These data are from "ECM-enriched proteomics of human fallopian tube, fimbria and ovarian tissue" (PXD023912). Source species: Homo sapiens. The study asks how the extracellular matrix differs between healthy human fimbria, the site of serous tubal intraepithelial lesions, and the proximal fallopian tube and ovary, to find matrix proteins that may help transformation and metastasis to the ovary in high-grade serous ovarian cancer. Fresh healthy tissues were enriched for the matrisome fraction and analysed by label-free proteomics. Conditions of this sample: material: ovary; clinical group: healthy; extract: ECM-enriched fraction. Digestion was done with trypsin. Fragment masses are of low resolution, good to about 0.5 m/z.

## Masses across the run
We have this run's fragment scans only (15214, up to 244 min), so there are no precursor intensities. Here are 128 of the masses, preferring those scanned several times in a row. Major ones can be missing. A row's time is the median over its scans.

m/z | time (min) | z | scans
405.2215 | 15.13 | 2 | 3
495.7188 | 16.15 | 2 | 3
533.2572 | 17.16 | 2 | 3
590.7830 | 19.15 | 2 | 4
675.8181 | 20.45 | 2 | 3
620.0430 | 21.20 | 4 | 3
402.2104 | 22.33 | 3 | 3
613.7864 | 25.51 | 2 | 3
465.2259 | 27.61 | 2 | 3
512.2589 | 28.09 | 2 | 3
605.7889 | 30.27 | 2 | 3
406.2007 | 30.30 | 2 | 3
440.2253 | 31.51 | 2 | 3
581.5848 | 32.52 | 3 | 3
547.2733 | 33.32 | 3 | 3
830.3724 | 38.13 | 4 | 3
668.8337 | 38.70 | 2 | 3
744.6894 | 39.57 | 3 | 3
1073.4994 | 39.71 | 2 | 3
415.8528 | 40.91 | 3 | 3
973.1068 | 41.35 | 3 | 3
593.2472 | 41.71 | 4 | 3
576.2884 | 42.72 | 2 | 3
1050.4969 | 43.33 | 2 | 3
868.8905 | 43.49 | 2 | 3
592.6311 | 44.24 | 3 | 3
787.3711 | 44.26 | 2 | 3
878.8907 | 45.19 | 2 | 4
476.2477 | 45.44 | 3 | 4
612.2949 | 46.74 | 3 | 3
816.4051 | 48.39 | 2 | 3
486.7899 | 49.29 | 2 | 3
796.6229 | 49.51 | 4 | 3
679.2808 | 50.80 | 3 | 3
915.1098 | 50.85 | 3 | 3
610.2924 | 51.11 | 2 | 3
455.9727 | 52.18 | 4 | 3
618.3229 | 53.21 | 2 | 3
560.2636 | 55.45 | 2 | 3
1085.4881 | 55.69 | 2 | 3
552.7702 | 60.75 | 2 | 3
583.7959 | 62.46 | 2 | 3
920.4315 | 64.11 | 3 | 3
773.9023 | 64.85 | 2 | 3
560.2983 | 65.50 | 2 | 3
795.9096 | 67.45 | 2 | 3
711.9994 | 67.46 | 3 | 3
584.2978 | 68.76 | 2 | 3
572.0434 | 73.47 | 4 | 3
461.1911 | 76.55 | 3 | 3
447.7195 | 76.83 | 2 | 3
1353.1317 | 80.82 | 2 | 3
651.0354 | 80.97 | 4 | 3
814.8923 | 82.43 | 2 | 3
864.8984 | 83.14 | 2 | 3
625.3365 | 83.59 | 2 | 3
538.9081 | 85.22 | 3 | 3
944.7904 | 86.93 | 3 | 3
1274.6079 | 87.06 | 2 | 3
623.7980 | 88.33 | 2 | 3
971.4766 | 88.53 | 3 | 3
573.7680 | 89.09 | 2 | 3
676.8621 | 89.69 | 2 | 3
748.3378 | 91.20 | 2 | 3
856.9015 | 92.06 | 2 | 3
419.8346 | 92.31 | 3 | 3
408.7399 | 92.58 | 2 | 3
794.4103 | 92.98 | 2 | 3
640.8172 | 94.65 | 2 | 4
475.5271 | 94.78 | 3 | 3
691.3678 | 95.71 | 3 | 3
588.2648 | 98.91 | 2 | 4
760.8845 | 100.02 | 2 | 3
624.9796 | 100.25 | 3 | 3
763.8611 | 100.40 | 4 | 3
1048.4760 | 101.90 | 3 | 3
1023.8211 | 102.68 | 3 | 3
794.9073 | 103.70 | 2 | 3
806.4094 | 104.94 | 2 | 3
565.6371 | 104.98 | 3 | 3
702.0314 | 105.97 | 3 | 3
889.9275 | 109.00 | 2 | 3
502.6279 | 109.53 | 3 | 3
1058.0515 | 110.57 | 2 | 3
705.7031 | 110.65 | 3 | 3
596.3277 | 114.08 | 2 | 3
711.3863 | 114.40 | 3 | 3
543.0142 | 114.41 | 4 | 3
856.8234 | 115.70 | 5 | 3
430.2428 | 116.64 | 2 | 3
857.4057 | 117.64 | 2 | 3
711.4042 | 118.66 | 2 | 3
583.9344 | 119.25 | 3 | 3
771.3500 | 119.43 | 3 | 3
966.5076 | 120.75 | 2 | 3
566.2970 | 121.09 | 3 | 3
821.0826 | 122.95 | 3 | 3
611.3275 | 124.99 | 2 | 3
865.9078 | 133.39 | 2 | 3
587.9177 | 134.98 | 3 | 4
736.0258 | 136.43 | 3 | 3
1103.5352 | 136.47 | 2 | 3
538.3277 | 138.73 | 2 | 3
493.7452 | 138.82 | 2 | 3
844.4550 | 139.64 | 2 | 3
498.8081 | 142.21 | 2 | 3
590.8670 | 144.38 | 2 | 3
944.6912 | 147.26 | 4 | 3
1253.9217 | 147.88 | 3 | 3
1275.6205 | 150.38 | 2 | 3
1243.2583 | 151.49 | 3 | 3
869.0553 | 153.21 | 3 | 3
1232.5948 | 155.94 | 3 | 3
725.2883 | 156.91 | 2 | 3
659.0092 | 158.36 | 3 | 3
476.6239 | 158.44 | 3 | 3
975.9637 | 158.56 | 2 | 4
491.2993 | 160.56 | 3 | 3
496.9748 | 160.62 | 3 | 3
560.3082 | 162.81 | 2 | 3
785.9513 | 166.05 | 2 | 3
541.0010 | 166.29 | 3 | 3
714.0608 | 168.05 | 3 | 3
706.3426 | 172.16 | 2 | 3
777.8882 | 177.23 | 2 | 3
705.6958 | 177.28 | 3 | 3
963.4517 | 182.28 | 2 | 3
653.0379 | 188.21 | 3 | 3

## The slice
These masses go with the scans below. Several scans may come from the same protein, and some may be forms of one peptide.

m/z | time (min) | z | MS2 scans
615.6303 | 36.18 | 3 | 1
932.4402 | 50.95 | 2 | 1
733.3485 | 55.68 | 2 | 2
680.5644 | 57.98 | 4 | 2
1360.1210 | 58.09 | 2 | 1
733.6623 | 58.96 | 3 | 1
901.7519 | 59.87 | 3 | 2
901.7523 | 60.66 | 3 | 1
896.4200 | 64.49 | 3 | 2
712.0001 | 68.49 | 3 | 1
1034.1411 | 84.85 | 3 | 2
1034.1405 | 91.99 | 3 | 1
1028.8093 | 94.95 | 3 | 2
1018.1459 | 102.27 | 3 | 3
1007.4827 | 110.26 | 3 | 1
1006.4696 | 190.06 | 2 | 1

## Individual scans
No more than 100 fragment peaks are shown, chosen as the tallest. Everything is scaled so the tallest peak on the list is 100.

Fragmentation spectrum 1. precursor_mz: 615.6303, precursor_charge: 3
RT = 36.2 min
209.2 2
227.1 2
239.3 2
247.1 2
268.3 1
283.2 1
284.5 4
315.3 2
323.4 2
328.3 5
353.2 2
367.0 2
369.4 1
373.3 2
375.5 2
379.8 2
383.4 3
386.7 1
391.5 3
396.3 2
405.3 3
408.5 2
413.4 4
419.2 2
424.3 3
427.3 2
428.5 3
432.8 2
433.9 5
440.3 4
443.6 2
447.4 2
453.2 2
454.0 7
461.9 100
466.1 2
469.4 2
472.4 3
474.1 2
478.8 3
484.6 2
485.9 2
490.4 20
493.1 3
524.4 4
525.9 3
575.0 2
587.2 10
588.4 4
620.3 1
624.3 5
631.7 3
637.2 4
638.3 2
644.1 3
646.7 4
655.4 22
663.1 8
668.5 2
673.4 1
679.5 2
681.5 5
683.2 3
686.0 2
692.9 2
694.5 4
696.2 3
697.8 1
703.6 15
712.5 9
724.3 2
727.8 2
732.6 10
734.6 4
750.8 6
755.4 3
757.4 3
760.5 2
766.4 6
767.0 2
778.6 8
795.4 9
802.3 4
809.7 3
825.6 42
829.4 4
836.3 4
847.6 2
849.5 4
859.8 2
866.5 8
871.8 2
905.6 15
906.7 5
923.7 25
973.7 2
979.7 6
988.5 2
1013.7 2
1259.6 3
Peptide matches:
1. VGP[+15.9949]P[+15.9949]GPSGNAGPP[+15.9949]GPP[+15.9949]GP[+15.9949]AGK | possible, 45%
2. VGP[+15.9949]P[+15.9949]GPSGNAGPP[+15.9949]GP[+15.9949]P[+15.9949]GPAGK | unlikely, 15%
Protein: Collagen alpha-1(I) chain (COL1A1, P02452), if the peptide is right
Identified fragments for the first candidate: 383.4 -> b4, 433.9 -> b10++, 440.3 -> b5, 461.9 -> y10++, 490.4 -> y11++, 525.9 -> y12++, 587.2 -> b14-H2O++, 624.3 -> b7, 655.4 -> y7, 681.5 -> b8, 703.6 -> y16++, 712.5 -> y8, 795.4 -> b9, 825.6 -> y9, 866.5 -> b10, 905.6 -> b11-H2O or y10-NH3, 923.7 -> b11, 979.7 -> y11

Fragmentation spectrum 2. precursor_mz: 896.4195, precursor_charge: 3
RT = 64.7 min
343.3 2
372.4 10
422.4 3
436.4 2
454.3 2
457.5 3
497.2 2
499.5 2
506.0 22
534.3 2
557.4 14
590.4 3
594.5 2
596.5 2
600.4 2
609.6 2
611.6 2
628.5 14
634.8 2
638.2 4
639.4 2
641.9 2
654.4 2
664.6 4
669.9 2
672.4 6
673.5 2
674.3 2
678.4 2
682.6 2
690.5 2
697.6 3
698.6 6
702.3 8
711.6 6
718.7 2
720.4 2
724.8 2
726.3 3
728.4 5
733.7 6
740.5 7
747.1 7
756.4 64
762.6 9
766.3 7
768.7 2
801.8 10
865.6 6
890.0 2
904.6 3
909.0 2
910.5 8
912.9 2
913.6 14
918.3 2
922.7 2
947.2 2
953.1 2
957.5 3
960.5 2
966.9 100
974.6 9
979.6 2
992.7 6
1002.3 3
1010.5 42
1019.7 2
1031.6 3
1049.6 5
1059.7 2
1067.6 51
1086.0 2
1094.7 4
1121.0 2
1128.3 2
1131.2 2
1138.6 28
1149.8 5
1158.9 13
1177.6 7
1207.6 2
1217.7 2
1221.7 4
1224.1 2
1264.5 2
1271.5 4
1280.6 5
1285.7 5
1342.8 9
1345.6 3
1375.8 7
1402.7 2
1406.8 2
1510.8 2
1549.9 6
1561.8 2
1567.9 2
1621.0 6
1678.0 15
Peptide matches:
1. GAP[+15.9949]GDRGEPGPP[+15.9949]GPAGFAGPP[+15.9949]GADGQPGAK | possible, 45%
2. GAPGDRGEP[+15.9949]GPP[+15.9949]GPAGFAGPP[+15.9949]GADGQPGAK | unlikely, 20%
3. GAP[+15.9949]GDRGEP[+15.9949]GPPGPAGFAGPP[+15.9949]GADGQPGAK | unlikely, 5%
Protein: Collagen alpha-1(I) chain (COL1A1, P02452), if the peptide is right
Identified fragments for the first candidate: 372.4 -> y4 or y8++, 506.0 -> y11++, 534.3 -> y12++, 557.4 -> y6, 654.4 -> y7-H2O, 672.4 -> y7, 673.5 -> y7 13C, 728.4 -> a8, 756.4 -> b8, 801.8 -> b18-H2O++, 910.5 -> b10, 913.6 -> y10, 966.9 -> y22++, 979.6 -> a11, 992.7 -> y11-H2O, 1010.5 -> y11, 1049.6 -> y12-H2O, 1067.6 -> y12, 1094.7 -> b25++, 1138.6 -> y13, 1158.9 -> b26++, 1177.6 -> b13, 1285.7 -> y14, 1342.8 -> y15, 1402.7 -> b16, 1510.8 -> y17, 1567.9 -> y18, 1621.0 -> b18, 1678.0 -> b19

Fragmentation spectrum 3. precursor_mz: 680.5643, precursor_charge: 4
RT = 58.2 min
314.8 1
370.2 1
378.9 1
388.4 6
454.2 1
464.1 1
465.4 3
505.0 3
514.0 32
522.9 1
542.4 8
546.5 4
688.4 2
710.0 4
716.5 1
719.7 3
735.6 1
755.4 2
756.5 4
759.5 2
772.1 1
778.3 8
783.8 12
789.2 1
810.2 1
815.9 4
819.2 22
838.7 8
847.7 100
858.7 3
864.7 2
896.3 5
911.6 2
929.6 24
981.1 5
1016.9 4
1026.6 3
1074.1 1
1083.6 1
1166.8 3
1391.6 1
Peptide matches:
1. GAP[+15.9949]GDRGEP[+15.9949]GPP[+15.9949]GPAGFAGPP[+15.9949]GADGQP[+15.9949]GAK | unlikely, 30%
Protein: Collagen alpha-1(I) chain (COL1A1, P02452), if the peptide is right
Identified fragments: 388.4 -> y4, 465.4 -> y10++, 514.0 -> y11++, 688.4 -> y7, 710.0 -> b16++, 756.5 -> b8, 759.5 -> y8, 783.8 -> b17++ or y18-H2O++, 819.2 -> b18++, 838.7 -> b19-H2O++, 847.7 -> b19++, 896.3 -> b20++, 911.6 -> y10-H2O, 929.6 -> y10, 981.1 -> b22++, 1016.9 -> b23++, 1026.6 -> y11, 1083.6 -> y12, 1166.8 -> b26++

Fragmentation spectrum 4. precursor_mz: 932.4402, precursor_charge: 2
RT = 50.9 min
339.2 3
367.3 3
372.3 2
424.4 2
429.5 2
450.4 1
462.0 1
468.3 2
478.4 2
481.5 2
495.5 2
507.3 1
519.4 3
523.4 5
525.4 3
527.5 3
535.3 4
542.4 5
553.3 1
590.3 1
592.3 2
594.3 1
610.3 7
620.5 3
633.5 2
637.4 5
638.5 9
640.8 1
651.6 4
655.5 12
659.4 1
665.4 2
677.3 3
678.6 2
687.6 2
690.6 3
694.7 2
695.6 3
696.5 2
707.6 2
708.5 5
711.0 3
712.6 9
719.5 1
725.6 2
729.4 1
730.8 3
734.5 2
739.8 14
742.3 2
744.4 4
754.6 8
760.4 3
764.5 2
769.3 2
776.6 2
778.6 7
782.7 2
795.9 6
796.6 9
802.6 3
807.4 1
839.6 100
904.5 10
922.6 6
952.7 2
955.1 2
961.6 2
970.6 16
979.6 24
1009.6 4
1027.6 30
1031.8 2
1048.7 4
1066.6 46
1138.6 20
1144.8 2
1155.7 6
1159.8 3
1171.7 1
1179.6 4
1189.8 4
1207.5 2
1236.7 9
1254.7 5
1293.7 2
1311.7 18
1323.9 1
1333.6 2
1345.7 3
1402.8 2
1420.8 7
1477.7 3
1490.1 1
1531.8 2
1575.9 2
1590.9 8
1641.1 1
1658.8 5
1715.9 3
Peptide matches:
1. GEP[+15.9949]GPVGVQGP[+15.9949]P[+15.9949]GPAGEEGK | possible, 55%
2. GEP[+15.9949]GPVGVQGPP[+15.9949]GP[+15.9949]AGEEGK | unlikely, 15%
Protein: Collagen alpha-1(I) chain (COL1A1, P02452), if the peptide is right
Identified fragments for the first candidate: 339.2 -> b4-H2O, 519.4 -> y5, 525.4 -> a6, 535.3 -> b6-H2O, 610.3 -> b7, 687.6 -> y7, 744.4 -> y8, 754.6 -> y16++, 839.6 -> y18++, 970.6 -> y10, 979.6 -> a11, 1009.6 -> y11-H2O, 1027.6 -> y11, 1138.6 -> y12-NH3, 1155.7 -> y12, 1159.8 -> b13-H2O, 1236.7 -> y13-H2O, 1254.7 -> y13, 1311.7 -> y14, 1345.7 -> b15, 1402.8 -> b16, 1531.8 -> b17

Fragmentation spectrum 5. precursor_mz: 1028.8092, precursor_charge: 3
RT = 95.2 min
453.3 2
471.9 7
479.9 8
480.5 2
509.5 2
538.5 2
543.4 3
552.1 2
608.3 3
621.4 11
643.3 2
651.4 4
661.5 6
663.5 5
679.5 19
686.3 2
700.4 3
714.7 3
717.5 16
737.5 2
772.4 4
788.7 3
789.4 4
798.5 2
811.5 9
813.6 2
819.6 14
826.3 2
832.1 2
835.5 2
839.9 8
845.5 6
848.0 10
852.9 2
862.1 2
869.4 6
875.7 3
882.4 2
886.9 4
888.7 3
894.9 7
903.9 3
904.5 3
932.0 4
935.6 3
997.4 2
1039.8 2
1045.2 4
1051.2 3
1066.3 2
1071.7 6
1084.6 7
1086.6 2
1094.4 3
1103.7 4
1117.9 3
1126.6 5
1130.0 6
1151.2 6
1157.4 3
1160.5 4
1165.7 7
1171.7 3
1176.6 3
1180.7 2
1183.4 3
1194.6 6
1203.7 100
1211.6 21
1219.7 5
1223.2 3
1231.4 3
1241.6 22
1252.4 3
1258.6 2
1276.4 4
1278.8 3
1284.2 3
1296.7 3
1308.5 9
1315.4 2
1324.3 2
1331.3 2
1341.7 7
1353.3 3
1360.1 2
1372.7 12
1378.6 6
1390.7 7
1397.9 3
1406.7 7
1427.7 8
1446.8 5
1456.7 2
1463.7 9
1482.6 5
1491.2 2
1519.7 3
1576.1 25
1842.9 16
Peptide matches:
1. GLP[+15.9949]GPP[+15.9949]GAP[+15.9949]GPQGFQGPPGEP[+15.9949]GEPGASGPM[+15.9949]GPR | possible, 45%
2. GLP[+15.9949]GPP[+15.9949]GAPGP[+15.9949]QGFQGPPGEP[+15.9949]GEPGASGP[+15.9949]MGPR | unlikely, 10%
3. GLP[+15.9949]GPP[+15.9949]GAPGP[+15.9949]QGFQGPPGEP[+15.9949]GEPGASGPM[+15.9949]GPR | unlikely, 10%
4. GLP[+15.9949]GPP[+15.9949]GAPGP[+15.9949]QGFQGPPGEP[+15.9949]GEP[+15.9949]GASGPMGPR | unlikely, 5%
Protein: Collagen alpha-1(I) chain (COL1A1, P02452), if the peptide is right
Identified fragments for the first candidate: 608.3 -> b7, 621.4 -> y13++, 651.4 -> a8, 661.5 -> b8-H2O, 679.5 -> b8, 717.5 -> y7, 811.5 -> y17++, 839.9 -> y18++, 845.5 -> y9, 1071.7 -> y11, 1203.7 -> y25++, 1241.6 -> y13, 1278.8 -> b14, 1324.3 -> y28++, 1372.7 -> y29++, 1406.7 -> b15, 1427.7 -> y15, 1463.7 -> b16

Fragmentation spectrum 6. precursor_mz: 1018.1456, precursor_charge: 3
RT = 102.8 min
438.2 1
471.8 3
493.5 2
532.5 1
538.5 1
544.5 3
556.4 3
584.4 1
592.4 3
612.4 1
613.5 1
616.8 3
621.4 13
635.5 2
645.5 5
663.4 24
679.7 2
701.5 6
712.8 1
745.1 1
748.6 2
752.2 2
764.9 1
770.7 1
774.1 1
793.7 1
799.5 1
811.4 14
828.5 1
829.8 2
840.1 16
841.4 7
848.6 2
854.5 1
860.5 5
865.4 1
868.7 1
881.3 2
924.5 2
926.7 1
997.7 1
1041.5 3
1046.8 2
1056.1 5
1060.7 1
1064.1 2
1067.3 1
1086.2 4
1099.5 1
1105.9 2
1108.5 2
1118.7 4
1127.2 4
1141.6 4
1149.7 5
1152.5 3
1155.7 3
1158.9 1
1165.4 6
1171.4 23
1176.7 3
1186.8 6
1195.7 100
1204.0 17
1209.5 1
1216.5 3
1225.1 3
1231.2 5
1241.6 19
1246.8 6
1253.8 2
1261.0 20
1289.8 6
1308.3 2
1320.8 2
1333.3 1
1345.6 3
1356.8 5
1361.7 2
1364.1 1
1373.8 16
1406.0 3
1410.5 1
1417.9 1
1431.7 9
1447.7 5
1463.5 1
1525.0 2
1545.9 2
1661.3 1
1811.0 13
Peptide matches:
1. GLP[+15.9949]GPPGAPGPQGFQGPPGEP[+15.9949]GEP[+15.9949]GASGPMGPR | unlikely, 35%
Protein: Collagen alpha-1(I) chain (COL1A1, P02452), if the peptide is right
Identified fragments: 471.8 -> y10++, 592.4 -> b7, 621.4 -> y13++, 645.5 -> b8-H2O, 663.4 -> b8, 701.5 -> y7, 811.4 -> y17++ or y9-H2O, 840.1 -> y18++, 924.5 -> y10-H2O, 1056.1 -> b23++, 1118.7 -> y23++, 1176.7 -> b26++, 1186.8 -> y25-H2O++, 1195.7 -> y25++, 1231.2 -> y26++, 1241.6 -> y13, 1246.8 -> b14, 1308.3 -> y28++, 1431.7 -> b16

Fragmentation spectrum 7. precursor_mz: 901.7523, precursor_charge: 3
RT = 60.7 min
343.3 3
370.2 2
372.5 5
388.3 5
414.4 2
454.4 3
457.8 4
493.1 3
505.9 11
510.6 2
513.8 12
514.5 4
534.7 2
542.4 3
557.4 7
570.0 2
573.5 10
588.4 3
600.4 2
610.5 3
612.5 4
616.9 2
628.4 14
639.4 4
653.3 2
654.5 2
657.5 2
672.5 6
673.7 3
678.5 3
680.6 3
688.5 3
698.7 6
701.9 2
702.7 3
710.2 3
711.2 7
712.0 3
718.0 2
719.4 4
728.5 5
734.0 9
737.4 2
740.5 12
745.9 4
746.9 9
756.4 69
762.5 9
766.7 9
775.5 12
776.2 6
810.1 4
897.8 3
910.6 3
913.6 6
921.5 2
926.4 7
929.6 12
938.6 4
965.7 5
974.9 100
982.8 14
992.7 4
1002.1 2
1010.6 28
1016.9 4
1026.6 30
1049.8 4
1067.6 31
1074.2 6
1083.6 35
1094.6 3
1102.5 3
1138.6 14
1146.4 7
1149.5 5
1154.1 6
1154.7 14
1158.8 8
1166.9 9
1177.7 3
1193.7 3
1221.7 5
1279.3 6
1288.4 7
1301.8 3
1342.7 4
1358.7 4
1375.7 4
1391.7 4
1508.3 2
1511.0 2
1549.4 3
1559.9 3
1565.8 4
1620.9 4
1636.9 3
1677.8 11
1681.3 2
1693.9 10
Peptide matches:
1. GAP[+15.9949]GDRGEPGPP[+15.9949]GPAGFAGPP[+15.9949]GADGQP[+15.9949]GAK | unlikely, 25%
2. GAP[+15.9949]GDRGEP[+15.9949]GPPGPAGFAGPP[+15.9949]GADGQP[+15.9949]GAK | unlikely, 20%
3. GAP[+15.9949]GDRGEPGPP[+15.9949]GPAGFAGP[+15.9949]P[+15.9949]GADGQPGAK | unlikely, 5%
4. GAP[+15.9949]GDRGEP[+15.9949]GPPGPAGFAGP[+15.9949]P[+15.9949]GADGQPGAK | unlikely, 5%
Protein: Collagen alpha-1(I) chain (COL1A1, P02452), if the peptide is right
Identified fragments for the first candidate: 388.3 -> y4, 414.4 -> b5, 513.8 -> y11++, 573.5 -> y6, 688.5 -> y7, 701.9 -> b16++, 756.4 -> b8, 766.7 -> b17-H2O++, 775.5 -> b17++, 910.6 -> b10, 929.6 -> y10, 974.9 -> y22++, 1026.6 -> y11, 1067.6 -> y24++, 1083.6 -> y12, 1094.6 -> b25++, 1154.7 -> y13, 1158.8 -> b26++, 1177.7 -> b13, 1301.8 -> y14, 1358.7 -> y15, 1565.8 -> y18-H2O, 1620.9 -> b18, 1677.8 -> b19

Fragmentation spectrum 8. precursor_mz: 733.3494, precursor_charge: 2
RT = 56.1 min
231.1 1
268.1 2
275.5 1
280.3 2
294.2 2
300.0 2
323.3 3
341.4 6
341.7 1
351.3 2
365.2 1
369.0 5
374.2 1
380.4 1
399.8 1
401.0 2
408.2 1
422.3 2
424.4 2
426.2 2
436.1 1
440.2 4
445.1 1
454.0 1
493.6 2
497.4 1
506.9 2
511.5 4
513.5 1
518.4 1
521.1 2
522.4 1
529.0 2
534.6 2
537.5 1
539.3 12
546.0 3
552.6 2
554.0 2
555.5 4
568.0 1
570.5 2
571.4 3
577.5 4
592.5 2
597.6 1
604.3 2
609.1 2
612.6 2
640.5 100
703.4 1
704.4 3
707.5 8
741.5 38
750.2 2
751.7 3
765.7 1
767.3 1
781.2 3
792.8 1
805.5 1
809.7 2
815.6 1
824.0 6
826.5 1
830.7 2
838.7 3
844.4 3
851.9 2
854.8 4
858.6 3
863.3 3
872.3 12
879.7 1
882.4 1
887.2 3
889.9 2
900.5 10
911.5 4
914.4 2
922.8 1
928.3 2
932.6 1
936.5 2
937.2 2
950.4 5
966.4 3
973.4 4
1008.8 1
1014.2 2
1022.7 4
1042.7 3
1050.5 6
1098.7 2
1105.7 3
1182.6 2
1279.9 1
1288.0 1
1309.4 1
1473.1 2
Peptide matches:
1. GEP[+15.9949]GPTGLP[+15.9949]GPP[+15.9949]GER | unlikely, 35%
2. GEPGP[+15.9949]TGLP[+15.9949]GPP[+15.9949]GER | unlikely, 20%
3. GEP[+15.9949]GPTGLP[+15.9949]GP[+15.9949]PGER | unlikely, 10%
Protein: Collagen alpha-1(I) chain (COL1A1, P02452), if the peptide is right
Identified fragments for the first candidate: 506.9 -> y10++, 571.4 -> y5, 640.5 -> y13++, 707.5 -> b8-H2O, 741.5 -> y7, 838.7 -> b9, 911.5 -> y9, 1105.7 -> b12

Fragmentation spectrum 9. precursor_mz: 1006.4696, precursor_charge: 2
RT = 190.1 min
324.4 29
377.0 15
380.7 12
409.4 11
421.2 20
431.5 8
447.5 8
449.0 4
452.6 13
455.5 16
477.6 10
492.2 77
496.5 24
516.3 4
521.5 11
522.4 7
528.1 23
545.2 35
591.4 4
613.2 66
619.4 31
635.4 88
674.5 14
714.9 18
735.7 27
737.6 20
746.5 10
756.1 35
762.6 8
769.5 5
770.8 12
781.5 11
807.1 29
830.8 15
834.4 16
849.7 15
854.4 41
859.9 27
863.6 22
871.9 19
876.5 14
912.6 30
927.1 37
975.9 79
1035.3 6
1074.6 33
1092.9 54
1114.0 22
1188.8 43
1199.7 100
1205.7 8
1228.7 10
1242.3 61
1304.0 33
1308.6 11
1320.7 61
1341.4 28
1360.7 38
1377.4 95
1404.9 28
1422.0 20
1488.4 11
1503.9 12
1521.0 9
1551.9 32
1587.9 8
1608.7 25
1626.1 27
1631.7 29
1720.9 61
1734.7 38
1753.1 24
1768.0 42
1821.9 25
Peptide matches:
1. [+43.0058]-TFAEVTDLDNEVNNM[+15.9949]LK | probable, 85%
Protein: Laminin subunit gamma-1 (LAMC1, P11047)
Identified fragments: 492.2 -> b4, 521.5 -> y4, 591.4 -> b5, 635.4 -> y5, 674.5 -> b6-H2O, 863.6 -> y7, 1035.3 -> b9, 1092.9 -> y9, 1205.7 -> y10, 1320.7 -> y11, 1521.0 -> y13, 1720.9 -> y15, 1734.7 -> b15-H2O

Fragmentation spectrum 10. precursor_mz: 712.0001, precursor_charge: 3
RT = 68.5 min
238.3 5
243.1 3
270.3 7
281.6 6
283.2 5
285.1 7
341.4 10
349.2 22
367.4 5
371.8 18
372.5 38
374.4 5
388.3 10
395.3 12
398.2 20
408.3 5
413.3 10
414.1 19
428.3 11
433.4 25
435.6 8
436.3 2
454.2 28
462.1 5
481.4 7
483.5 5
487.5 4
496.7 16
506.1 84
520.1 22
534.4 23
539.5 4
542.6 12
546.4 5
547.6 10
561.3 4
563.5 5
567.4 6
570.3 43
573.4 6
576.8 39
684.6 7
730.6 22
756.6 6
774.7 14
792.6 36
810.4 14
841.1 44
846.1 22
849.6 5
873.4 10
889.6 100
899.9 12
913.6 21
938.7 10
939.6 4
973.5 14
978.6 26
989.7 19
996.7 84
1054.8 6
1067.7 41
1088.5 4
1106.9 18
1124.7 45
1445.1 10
Peptide matches:
1. GEP[+15.9949]GPP[+15.9949]GPAGFAGPPGADGQP[+15.9949]GAK | unlikely, 30%
2. GEP[+15.9949]GPP[+15.9949]GPAGFAGPP[+15.9949]GADGQPGAK | unlikely, 10%
Protein: Collagen alpha-1(I) chain (COL1A1, P02452), if the peptide is right
Identified fragments for the first candidate: 388.3 -> y4, 454.2 -> b5, 506.1 -> y11++, 534.4 -> y12++ or b12++, 539.5 -> a6, 567.4 -> b6, 570.3 -> y13++, 573.4 -> y6, 792.6 -> b9, 841.1 -> y19++, 849.6 -> b10, 889.6 -> y20++, 913.6 -> y10, 978.6 -> b11-H2O, 996.7 -> b11, 1067.7 -> y12, 1124.7 -> b13

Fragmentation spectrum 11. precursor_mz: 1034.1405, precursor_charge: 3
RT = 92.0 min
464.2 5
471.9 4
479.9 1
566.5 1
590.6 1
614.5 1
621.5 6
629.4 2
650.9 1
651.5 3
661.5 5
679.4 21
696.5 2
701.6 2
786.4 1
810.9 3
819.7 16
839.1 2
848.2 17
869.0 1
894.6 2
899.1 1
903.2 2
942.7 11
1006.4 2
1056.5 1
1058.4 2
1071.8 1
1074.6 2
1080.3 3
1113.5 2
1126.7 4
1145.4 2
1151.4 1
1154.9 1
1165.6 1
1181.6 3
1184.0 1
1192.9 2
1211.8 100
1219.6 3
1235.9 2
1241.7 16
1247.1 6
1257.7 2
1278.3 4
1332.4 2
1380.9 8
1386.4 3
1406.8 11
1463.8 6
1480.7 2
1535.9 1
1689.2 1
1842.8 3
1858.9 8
Peptide matches:
1. GLP[+15.9949]GPP[+15.9949]GAP[+15.9949]GPQGFQGP[+15.9949]PGEP[+15.9949]GEP[+15.9949]GASGPMGPR | unlikely, 30%
2. GLP[+15.9949]GPP[+15.9949]GAP[+15.9949]GPQGFQGPP[+15.9949]GEP[+15.9949]GEPGASGPM[+15.9949]GPR | unlikely, 10%
Protein: Collagen alpha-1(I) chain (COL1A1, P02452), if the peptide is right
Identified fragments for the first candidate: 471.9 -> y10++, 621.5 -> y13++, 651.5 -> a8, 661.5 -> b8-H2O, 679.4 -> b8, 819.7 -> y17++, 839.1 -> y18-H2O++, 848.2 -> y18++, 942.7 -> y10, 1074.6 -> b12, 1080.3 -> b23++, 1126.7 -> y23++, 1211.8 -> y25++, 1241.7 -> y13, 1247.1 -> y26++, 1380.9 -> y29++, 1406.8 -> b15

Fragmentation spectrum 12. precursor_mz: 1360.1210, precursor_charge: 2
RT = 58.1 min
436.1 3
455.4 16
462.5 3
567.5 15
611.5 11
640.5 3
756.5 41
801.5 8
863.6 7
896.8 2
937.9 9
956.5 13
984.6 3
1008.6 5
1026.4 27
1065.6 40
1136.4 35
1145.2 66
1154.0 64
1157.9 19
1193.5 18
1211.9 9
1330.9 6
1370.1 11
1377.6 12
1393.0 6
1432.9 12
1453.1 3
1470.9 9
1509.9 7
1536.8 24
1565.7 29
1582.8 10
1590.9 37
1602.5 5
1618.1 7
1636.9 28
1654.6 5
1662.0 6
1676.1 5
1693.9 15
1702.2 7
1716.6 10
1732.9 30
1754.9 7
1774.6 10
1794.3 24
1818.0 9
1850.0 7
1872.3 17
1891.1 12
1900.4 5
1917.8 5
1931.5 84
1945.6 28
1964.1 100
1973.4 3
Peptide matches:
1. GAP[+15.9949]GDRGEP[+15.9949]GPP[+15.9949]GPAGFAGPP[+15.9949]GADGQP[+15.9949]GAK | unlikely, 30%
Protein: Collagen alpha-1(I) chain (COL1A1, P02452), if the peptide is right
Identified fragments: 756.5 -> b8, 1008.6 -> y11-H2O, 1026.4 -> y11, 1136.4 -> b12, 1154.0 -> y25++, 1193.5 -> b13, 1509.9 -> y17-NH3, 1565.7 -> b17, 1636.9 -> b18, 1693.9 -> b19, 1964.1 -> y22

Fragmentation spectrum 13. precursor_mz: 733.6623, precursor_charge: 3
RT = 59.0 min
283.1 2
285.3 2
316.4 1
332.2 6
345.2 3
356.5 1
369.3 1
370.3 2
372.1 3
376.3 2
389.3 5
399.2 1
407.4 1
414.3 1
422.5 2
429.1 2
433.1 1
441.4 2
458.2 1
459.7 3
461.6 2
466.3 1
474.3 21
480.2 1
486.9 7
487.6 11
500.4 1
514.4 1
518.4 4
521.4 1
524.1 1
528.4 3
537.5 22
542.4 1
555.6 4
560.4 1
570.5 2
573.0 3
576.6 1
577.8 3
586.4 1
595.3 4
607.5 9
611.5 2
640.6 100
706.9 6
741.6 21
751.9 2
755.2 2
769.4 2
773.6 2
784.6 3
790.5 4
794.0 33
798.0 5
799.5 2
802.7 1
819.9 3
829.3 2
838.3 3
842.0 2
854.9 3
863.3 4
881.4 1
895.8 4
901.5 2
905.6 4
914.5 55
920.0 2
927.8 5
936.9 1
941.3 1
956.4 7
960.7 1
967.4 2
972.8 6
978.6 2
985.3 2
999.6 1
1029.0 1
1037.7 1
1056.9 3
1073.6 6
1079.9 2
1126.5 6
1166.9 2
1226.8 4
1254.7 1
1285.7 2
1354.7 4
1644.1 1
Peptide matches: unknown

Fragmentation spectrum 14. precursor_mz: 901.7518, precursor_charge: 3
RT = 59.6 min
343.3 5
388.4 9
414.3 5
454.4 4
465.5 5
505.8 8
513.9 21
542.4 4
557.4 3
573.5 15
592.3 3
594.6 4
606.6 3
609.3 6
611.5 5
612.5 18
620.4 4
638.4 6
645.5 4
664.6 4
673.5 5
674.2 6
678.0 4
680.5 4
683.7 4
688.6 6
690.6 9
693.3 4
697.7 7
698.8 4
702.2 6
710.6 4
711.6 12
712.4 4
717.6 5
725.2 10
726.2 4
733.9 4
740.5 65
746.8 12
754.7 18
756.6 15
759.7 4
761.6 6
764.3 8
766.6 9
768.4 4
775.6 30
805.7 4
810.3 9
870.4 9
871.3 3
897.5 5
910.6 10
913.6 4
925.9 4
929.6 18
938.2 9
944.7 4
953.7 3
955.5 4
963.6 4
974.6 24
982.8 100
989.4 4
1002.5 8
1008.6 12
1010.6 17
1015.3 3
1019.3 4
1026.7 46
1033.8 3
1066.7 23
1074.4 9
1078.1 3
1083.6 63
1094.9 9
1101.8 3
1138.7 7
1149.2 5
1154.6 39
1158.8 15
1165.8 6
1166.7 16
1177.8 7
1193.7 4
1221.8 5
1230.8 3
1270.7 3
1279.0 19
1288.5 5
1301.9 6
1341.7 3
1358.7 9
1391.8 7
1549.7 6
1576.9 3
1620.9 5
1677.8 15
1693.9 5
Peptide matches:
1. GAP[+15.9949]GDRGEPGPP[+15.9949]GPAGFAGPP[+15.9949]GADGQP[+15.9949]GAK | unlikely, 35%
2. GAPGDRGEP[+15.9949]GPP[+15.9949]GPAGFAGPP[+15.9949]GADGQP[+15.9949]GAK | unlikely, 30%
Protein: Collagen alpha-1(I) chain (COL1A1, P02452), if the peptide is right
Identified fragments for the first candidate: 388.4 -> y4, 414.3 -> b5, 513.9 -> y11++, 573.5 -> y6, 673.5 -> b15++, 688.6 -> y7, 702.2 -> b16++, 756.6 -> b8, 759.7 -> y8, 766.6 -> b17-H2O++, 775.6 -> b17++, 910.6 -> b10, 929.6 -> y10, 944.7 -> b21++, 974.6 -> y22++, 1008.6 -> b23++ or y11-H2O, 1026.7 -> y11, 1083.6 -> y12, 1094.9 -> b25++, 1154.6 -> y13, 1158.8 -> b26++, 1177.8 -> b13, 1288.5 -> y28++, 1301.9 -> y14, 1358.7 -> y15, 1549.7 -> b17, 1620.9 -> b18, 1677.8 -> b19

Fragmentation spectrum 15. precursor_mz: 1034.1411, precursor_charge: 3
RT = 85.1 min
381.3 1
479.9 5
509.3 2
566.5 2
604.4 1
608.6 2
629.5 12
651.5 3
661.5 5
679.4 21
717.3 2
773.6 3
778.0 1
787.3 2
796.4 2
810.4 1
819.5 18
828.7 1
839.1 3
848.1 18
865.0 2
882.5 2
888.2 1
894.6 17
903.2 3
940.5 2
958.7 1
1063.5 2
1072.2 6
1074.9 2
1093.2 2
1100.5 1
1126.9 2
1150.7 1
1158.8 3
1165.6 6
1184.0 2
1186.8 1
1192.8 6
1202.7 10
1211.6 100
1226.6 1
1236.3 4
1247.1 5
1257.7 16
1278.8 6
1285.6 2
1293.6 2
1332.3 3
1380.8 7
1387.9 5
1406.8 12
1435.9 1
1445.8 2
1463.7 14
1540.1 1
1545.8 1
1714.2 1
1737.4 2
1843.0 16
Peptide matches:
1. GLP[+15.9949]GPP[+15.9949]GAP[+15.9949]GPQGFQGPPGEP[+15.9949]GEP[+15.9949]GASGPMGP[+15.9949]R | possible, 40%
Protein: Collagen alpha-1(I) chain (COL1A1, P02452), if the peptide is right
Identified fragments: 479.9 -> y10++, 608.6 -> b7, 629.5 -> y13++, 651.5 -> a8, 661.5 -> b8-H2O, 679.4 -> b8, 717.3 -> y7, 819.5 -> y17++, 839.1 -> y18-H2O++, 848.1 -> y18++, 903.2 -> y19-H2O++, 1072.2 -> b23++, 1126.9 -> y23++, 1192.8 -> b26++, 1202.7 -> y25-H2O++, 1211.6 -> y25++, 1236.3 -> b27++, 1247.1 -> y26++, 1257.7 -> y13, 1278.8 -> b14, 1332.3 -> y28++, 1380.8 -> y29++, 1406.8 -> b15, 1463.7 -> b32++ or b16

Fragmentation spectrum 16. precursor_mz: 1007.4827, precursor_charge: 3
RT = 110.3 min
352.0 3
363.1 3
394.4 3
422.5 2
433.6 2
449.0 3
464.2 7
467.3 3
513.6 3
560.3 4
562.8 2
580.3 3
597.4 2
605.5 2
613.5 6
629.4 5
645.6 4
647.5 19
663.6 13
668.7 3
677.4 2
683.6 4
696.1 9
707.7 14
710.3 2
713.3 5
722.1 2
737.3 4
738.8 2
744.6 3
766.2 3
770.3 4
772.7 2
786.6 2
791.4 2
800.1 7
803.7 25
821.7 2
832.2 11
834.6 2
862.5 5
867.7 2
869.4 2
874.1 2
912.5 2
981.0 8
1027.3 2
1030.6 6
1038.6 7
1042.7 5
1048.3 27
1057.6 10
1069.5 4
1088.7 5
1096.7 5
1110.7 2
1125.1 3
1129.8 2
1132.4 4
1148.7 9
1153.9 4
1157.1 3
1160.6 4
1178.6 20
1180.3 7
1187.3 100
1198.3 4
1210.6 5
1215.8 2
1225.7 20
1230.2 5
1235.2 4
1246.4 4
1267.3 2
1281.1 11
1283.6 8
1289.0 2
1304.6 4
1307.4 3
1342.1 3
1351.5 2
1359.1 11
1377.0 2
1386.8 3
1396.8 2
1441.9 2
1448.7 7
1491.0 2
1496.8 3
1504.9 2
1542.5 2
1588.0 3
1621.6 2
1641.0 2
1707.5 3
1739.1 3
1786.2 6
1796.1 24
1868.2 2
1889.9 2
Peptide matches:
1. GLPGPPGAPGPQGFQGPPGEP[+15.9949]GEPGASGPMGPR | unlikely, 30%
2. GLPGPPGAPGPQGFQGPPGEPGEP[+15.9949]GASGPMGPR | unlikely, 5%
Protein: Collagen alpha-1(I) chain (COL1A1, P02452), if the peptide is right
Identified fragments for the first candidate: 422.5 -> b5, 647.5 -> b8, 744.6 -> b9, 772.7 -> y8, 803.7 -> y17++, 832.2 -> y18++, 1038.6 -> y11-NH3, 1048.3 -> b23++, 1096.7 -> b24++, 1110.7 -> y23++, 1178.6 -> y25-H2O++, 1187.3 -> y25++, 1225.7 -> y13, 1281.1 -> b29++, 1359.1 -> b15, 1796.1 -> b20

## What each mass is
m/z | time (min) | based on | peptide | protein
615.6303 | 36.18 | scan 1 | VGP[+15.9949]P[+15.9949]GPSGNAGPP[+15.9949]GPP[+15.9949]GP[+15.9949]AGK (only a guess) | COL1A1, if the peptide is right
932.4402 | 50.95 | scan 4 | GEP[+15.9949]GPVGVQGP[+15.9949]P[+15.9949]GPAGEEGK (uncertain) | COL1A1, if the peptide is right
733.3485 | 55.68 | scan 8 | GEP[+15.9949]GPTGLP[+15.9949]GPP[+15.9949]GER (only a guess) | COL1A1, if the peptide is right
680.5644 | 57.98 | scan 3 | GAP[+15.9949]GDRGEP[+15.9949]GPP[+15.9949]GPAGFAGPP[+15.9949]GADGQP[+15.9949]GAK (only a guess) | COL1A1, if the peptide is right
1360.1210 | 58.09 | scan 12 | GAP[+15.9949]GDRGEP[+15.9949]GPP[+15.9949]GPAGFAGPP[+15.9949]GADGQP[+15.9949]GAK (only a guess) | COL1A1, if the peptide is right
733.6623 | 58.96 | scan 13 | unassigned | -
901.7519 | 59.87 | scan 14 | GAP[+15.9949]GDRGEPGPP[+15.9949]GPAGFAGPP[+15.9949]GADGQP[+15.9949]GAK (only a guess) | COL1A1, if the peptide is right
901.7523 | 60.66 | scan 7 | GAP[+15.9949]GDRGEPGPP[+15.9949]GPAGFAGPP[+15.9949]GADGQP[+15.9949]GAK (only a guess) | COL1A1, if the peptide is right
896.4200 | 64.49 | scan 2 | GAP[+15.9949]GDRGEPGPP[+15.9949]GPAGFAGPP[+15.9949]GADGQPGAK (only a guess) | COL1A1, if the peptide is right
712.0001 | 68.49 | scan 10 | GEP[+15.9949]GPP[+15.9949]GPAGFAGPPGADGQP[+15.9949]GAK (only a guess) | COL1A1, if the peptide is right
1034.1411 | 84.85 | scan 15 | GLP[+15.9949]GPP[+15.9949]GAP[+15.9949]GPQGFQGPPGEP[+15.9949]GEP[+15.9949]GASGPMGP[+15.9949]R (only a guess) | COL1A1, if the peptide is right
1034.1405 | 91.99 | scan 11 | GLP[+15.9949]GPP[+15.9949]GAP[+15.9949]GPQGFQGP[+15.9949]PGEP[+15.9949]GEP[+15.9949]GASGPMGPR (only a guess) | COL1A1, if the peptide is right
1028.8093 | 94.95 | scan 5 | GLP[+15.9949]GPP[+15.9949]GAP[+15.9949]GPQGFQGPPGEP[+15.9949]GEPGASGPM[+15.9949]GPR (only a guess) | COL1A1, if the peptide is right
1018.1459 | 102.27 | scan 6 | GLP[+15.9949]GPPGAPGPQGFQGPPGEP[+15.9949]GEP[+15.9949]GASGPMGPR (only a guess) | COL1A1, if the peptide is right
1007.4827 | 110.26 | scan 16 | GLPGPPGAPGPQGFQGPPGEP[+15.9949]GEPGASGPMGPR (only a guess) | COL1A1, if the peptide is right
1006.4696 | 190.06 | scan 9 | [+43.0058]-TFAEVTDLDNEVNNM[+15.9949]LK | LAMC1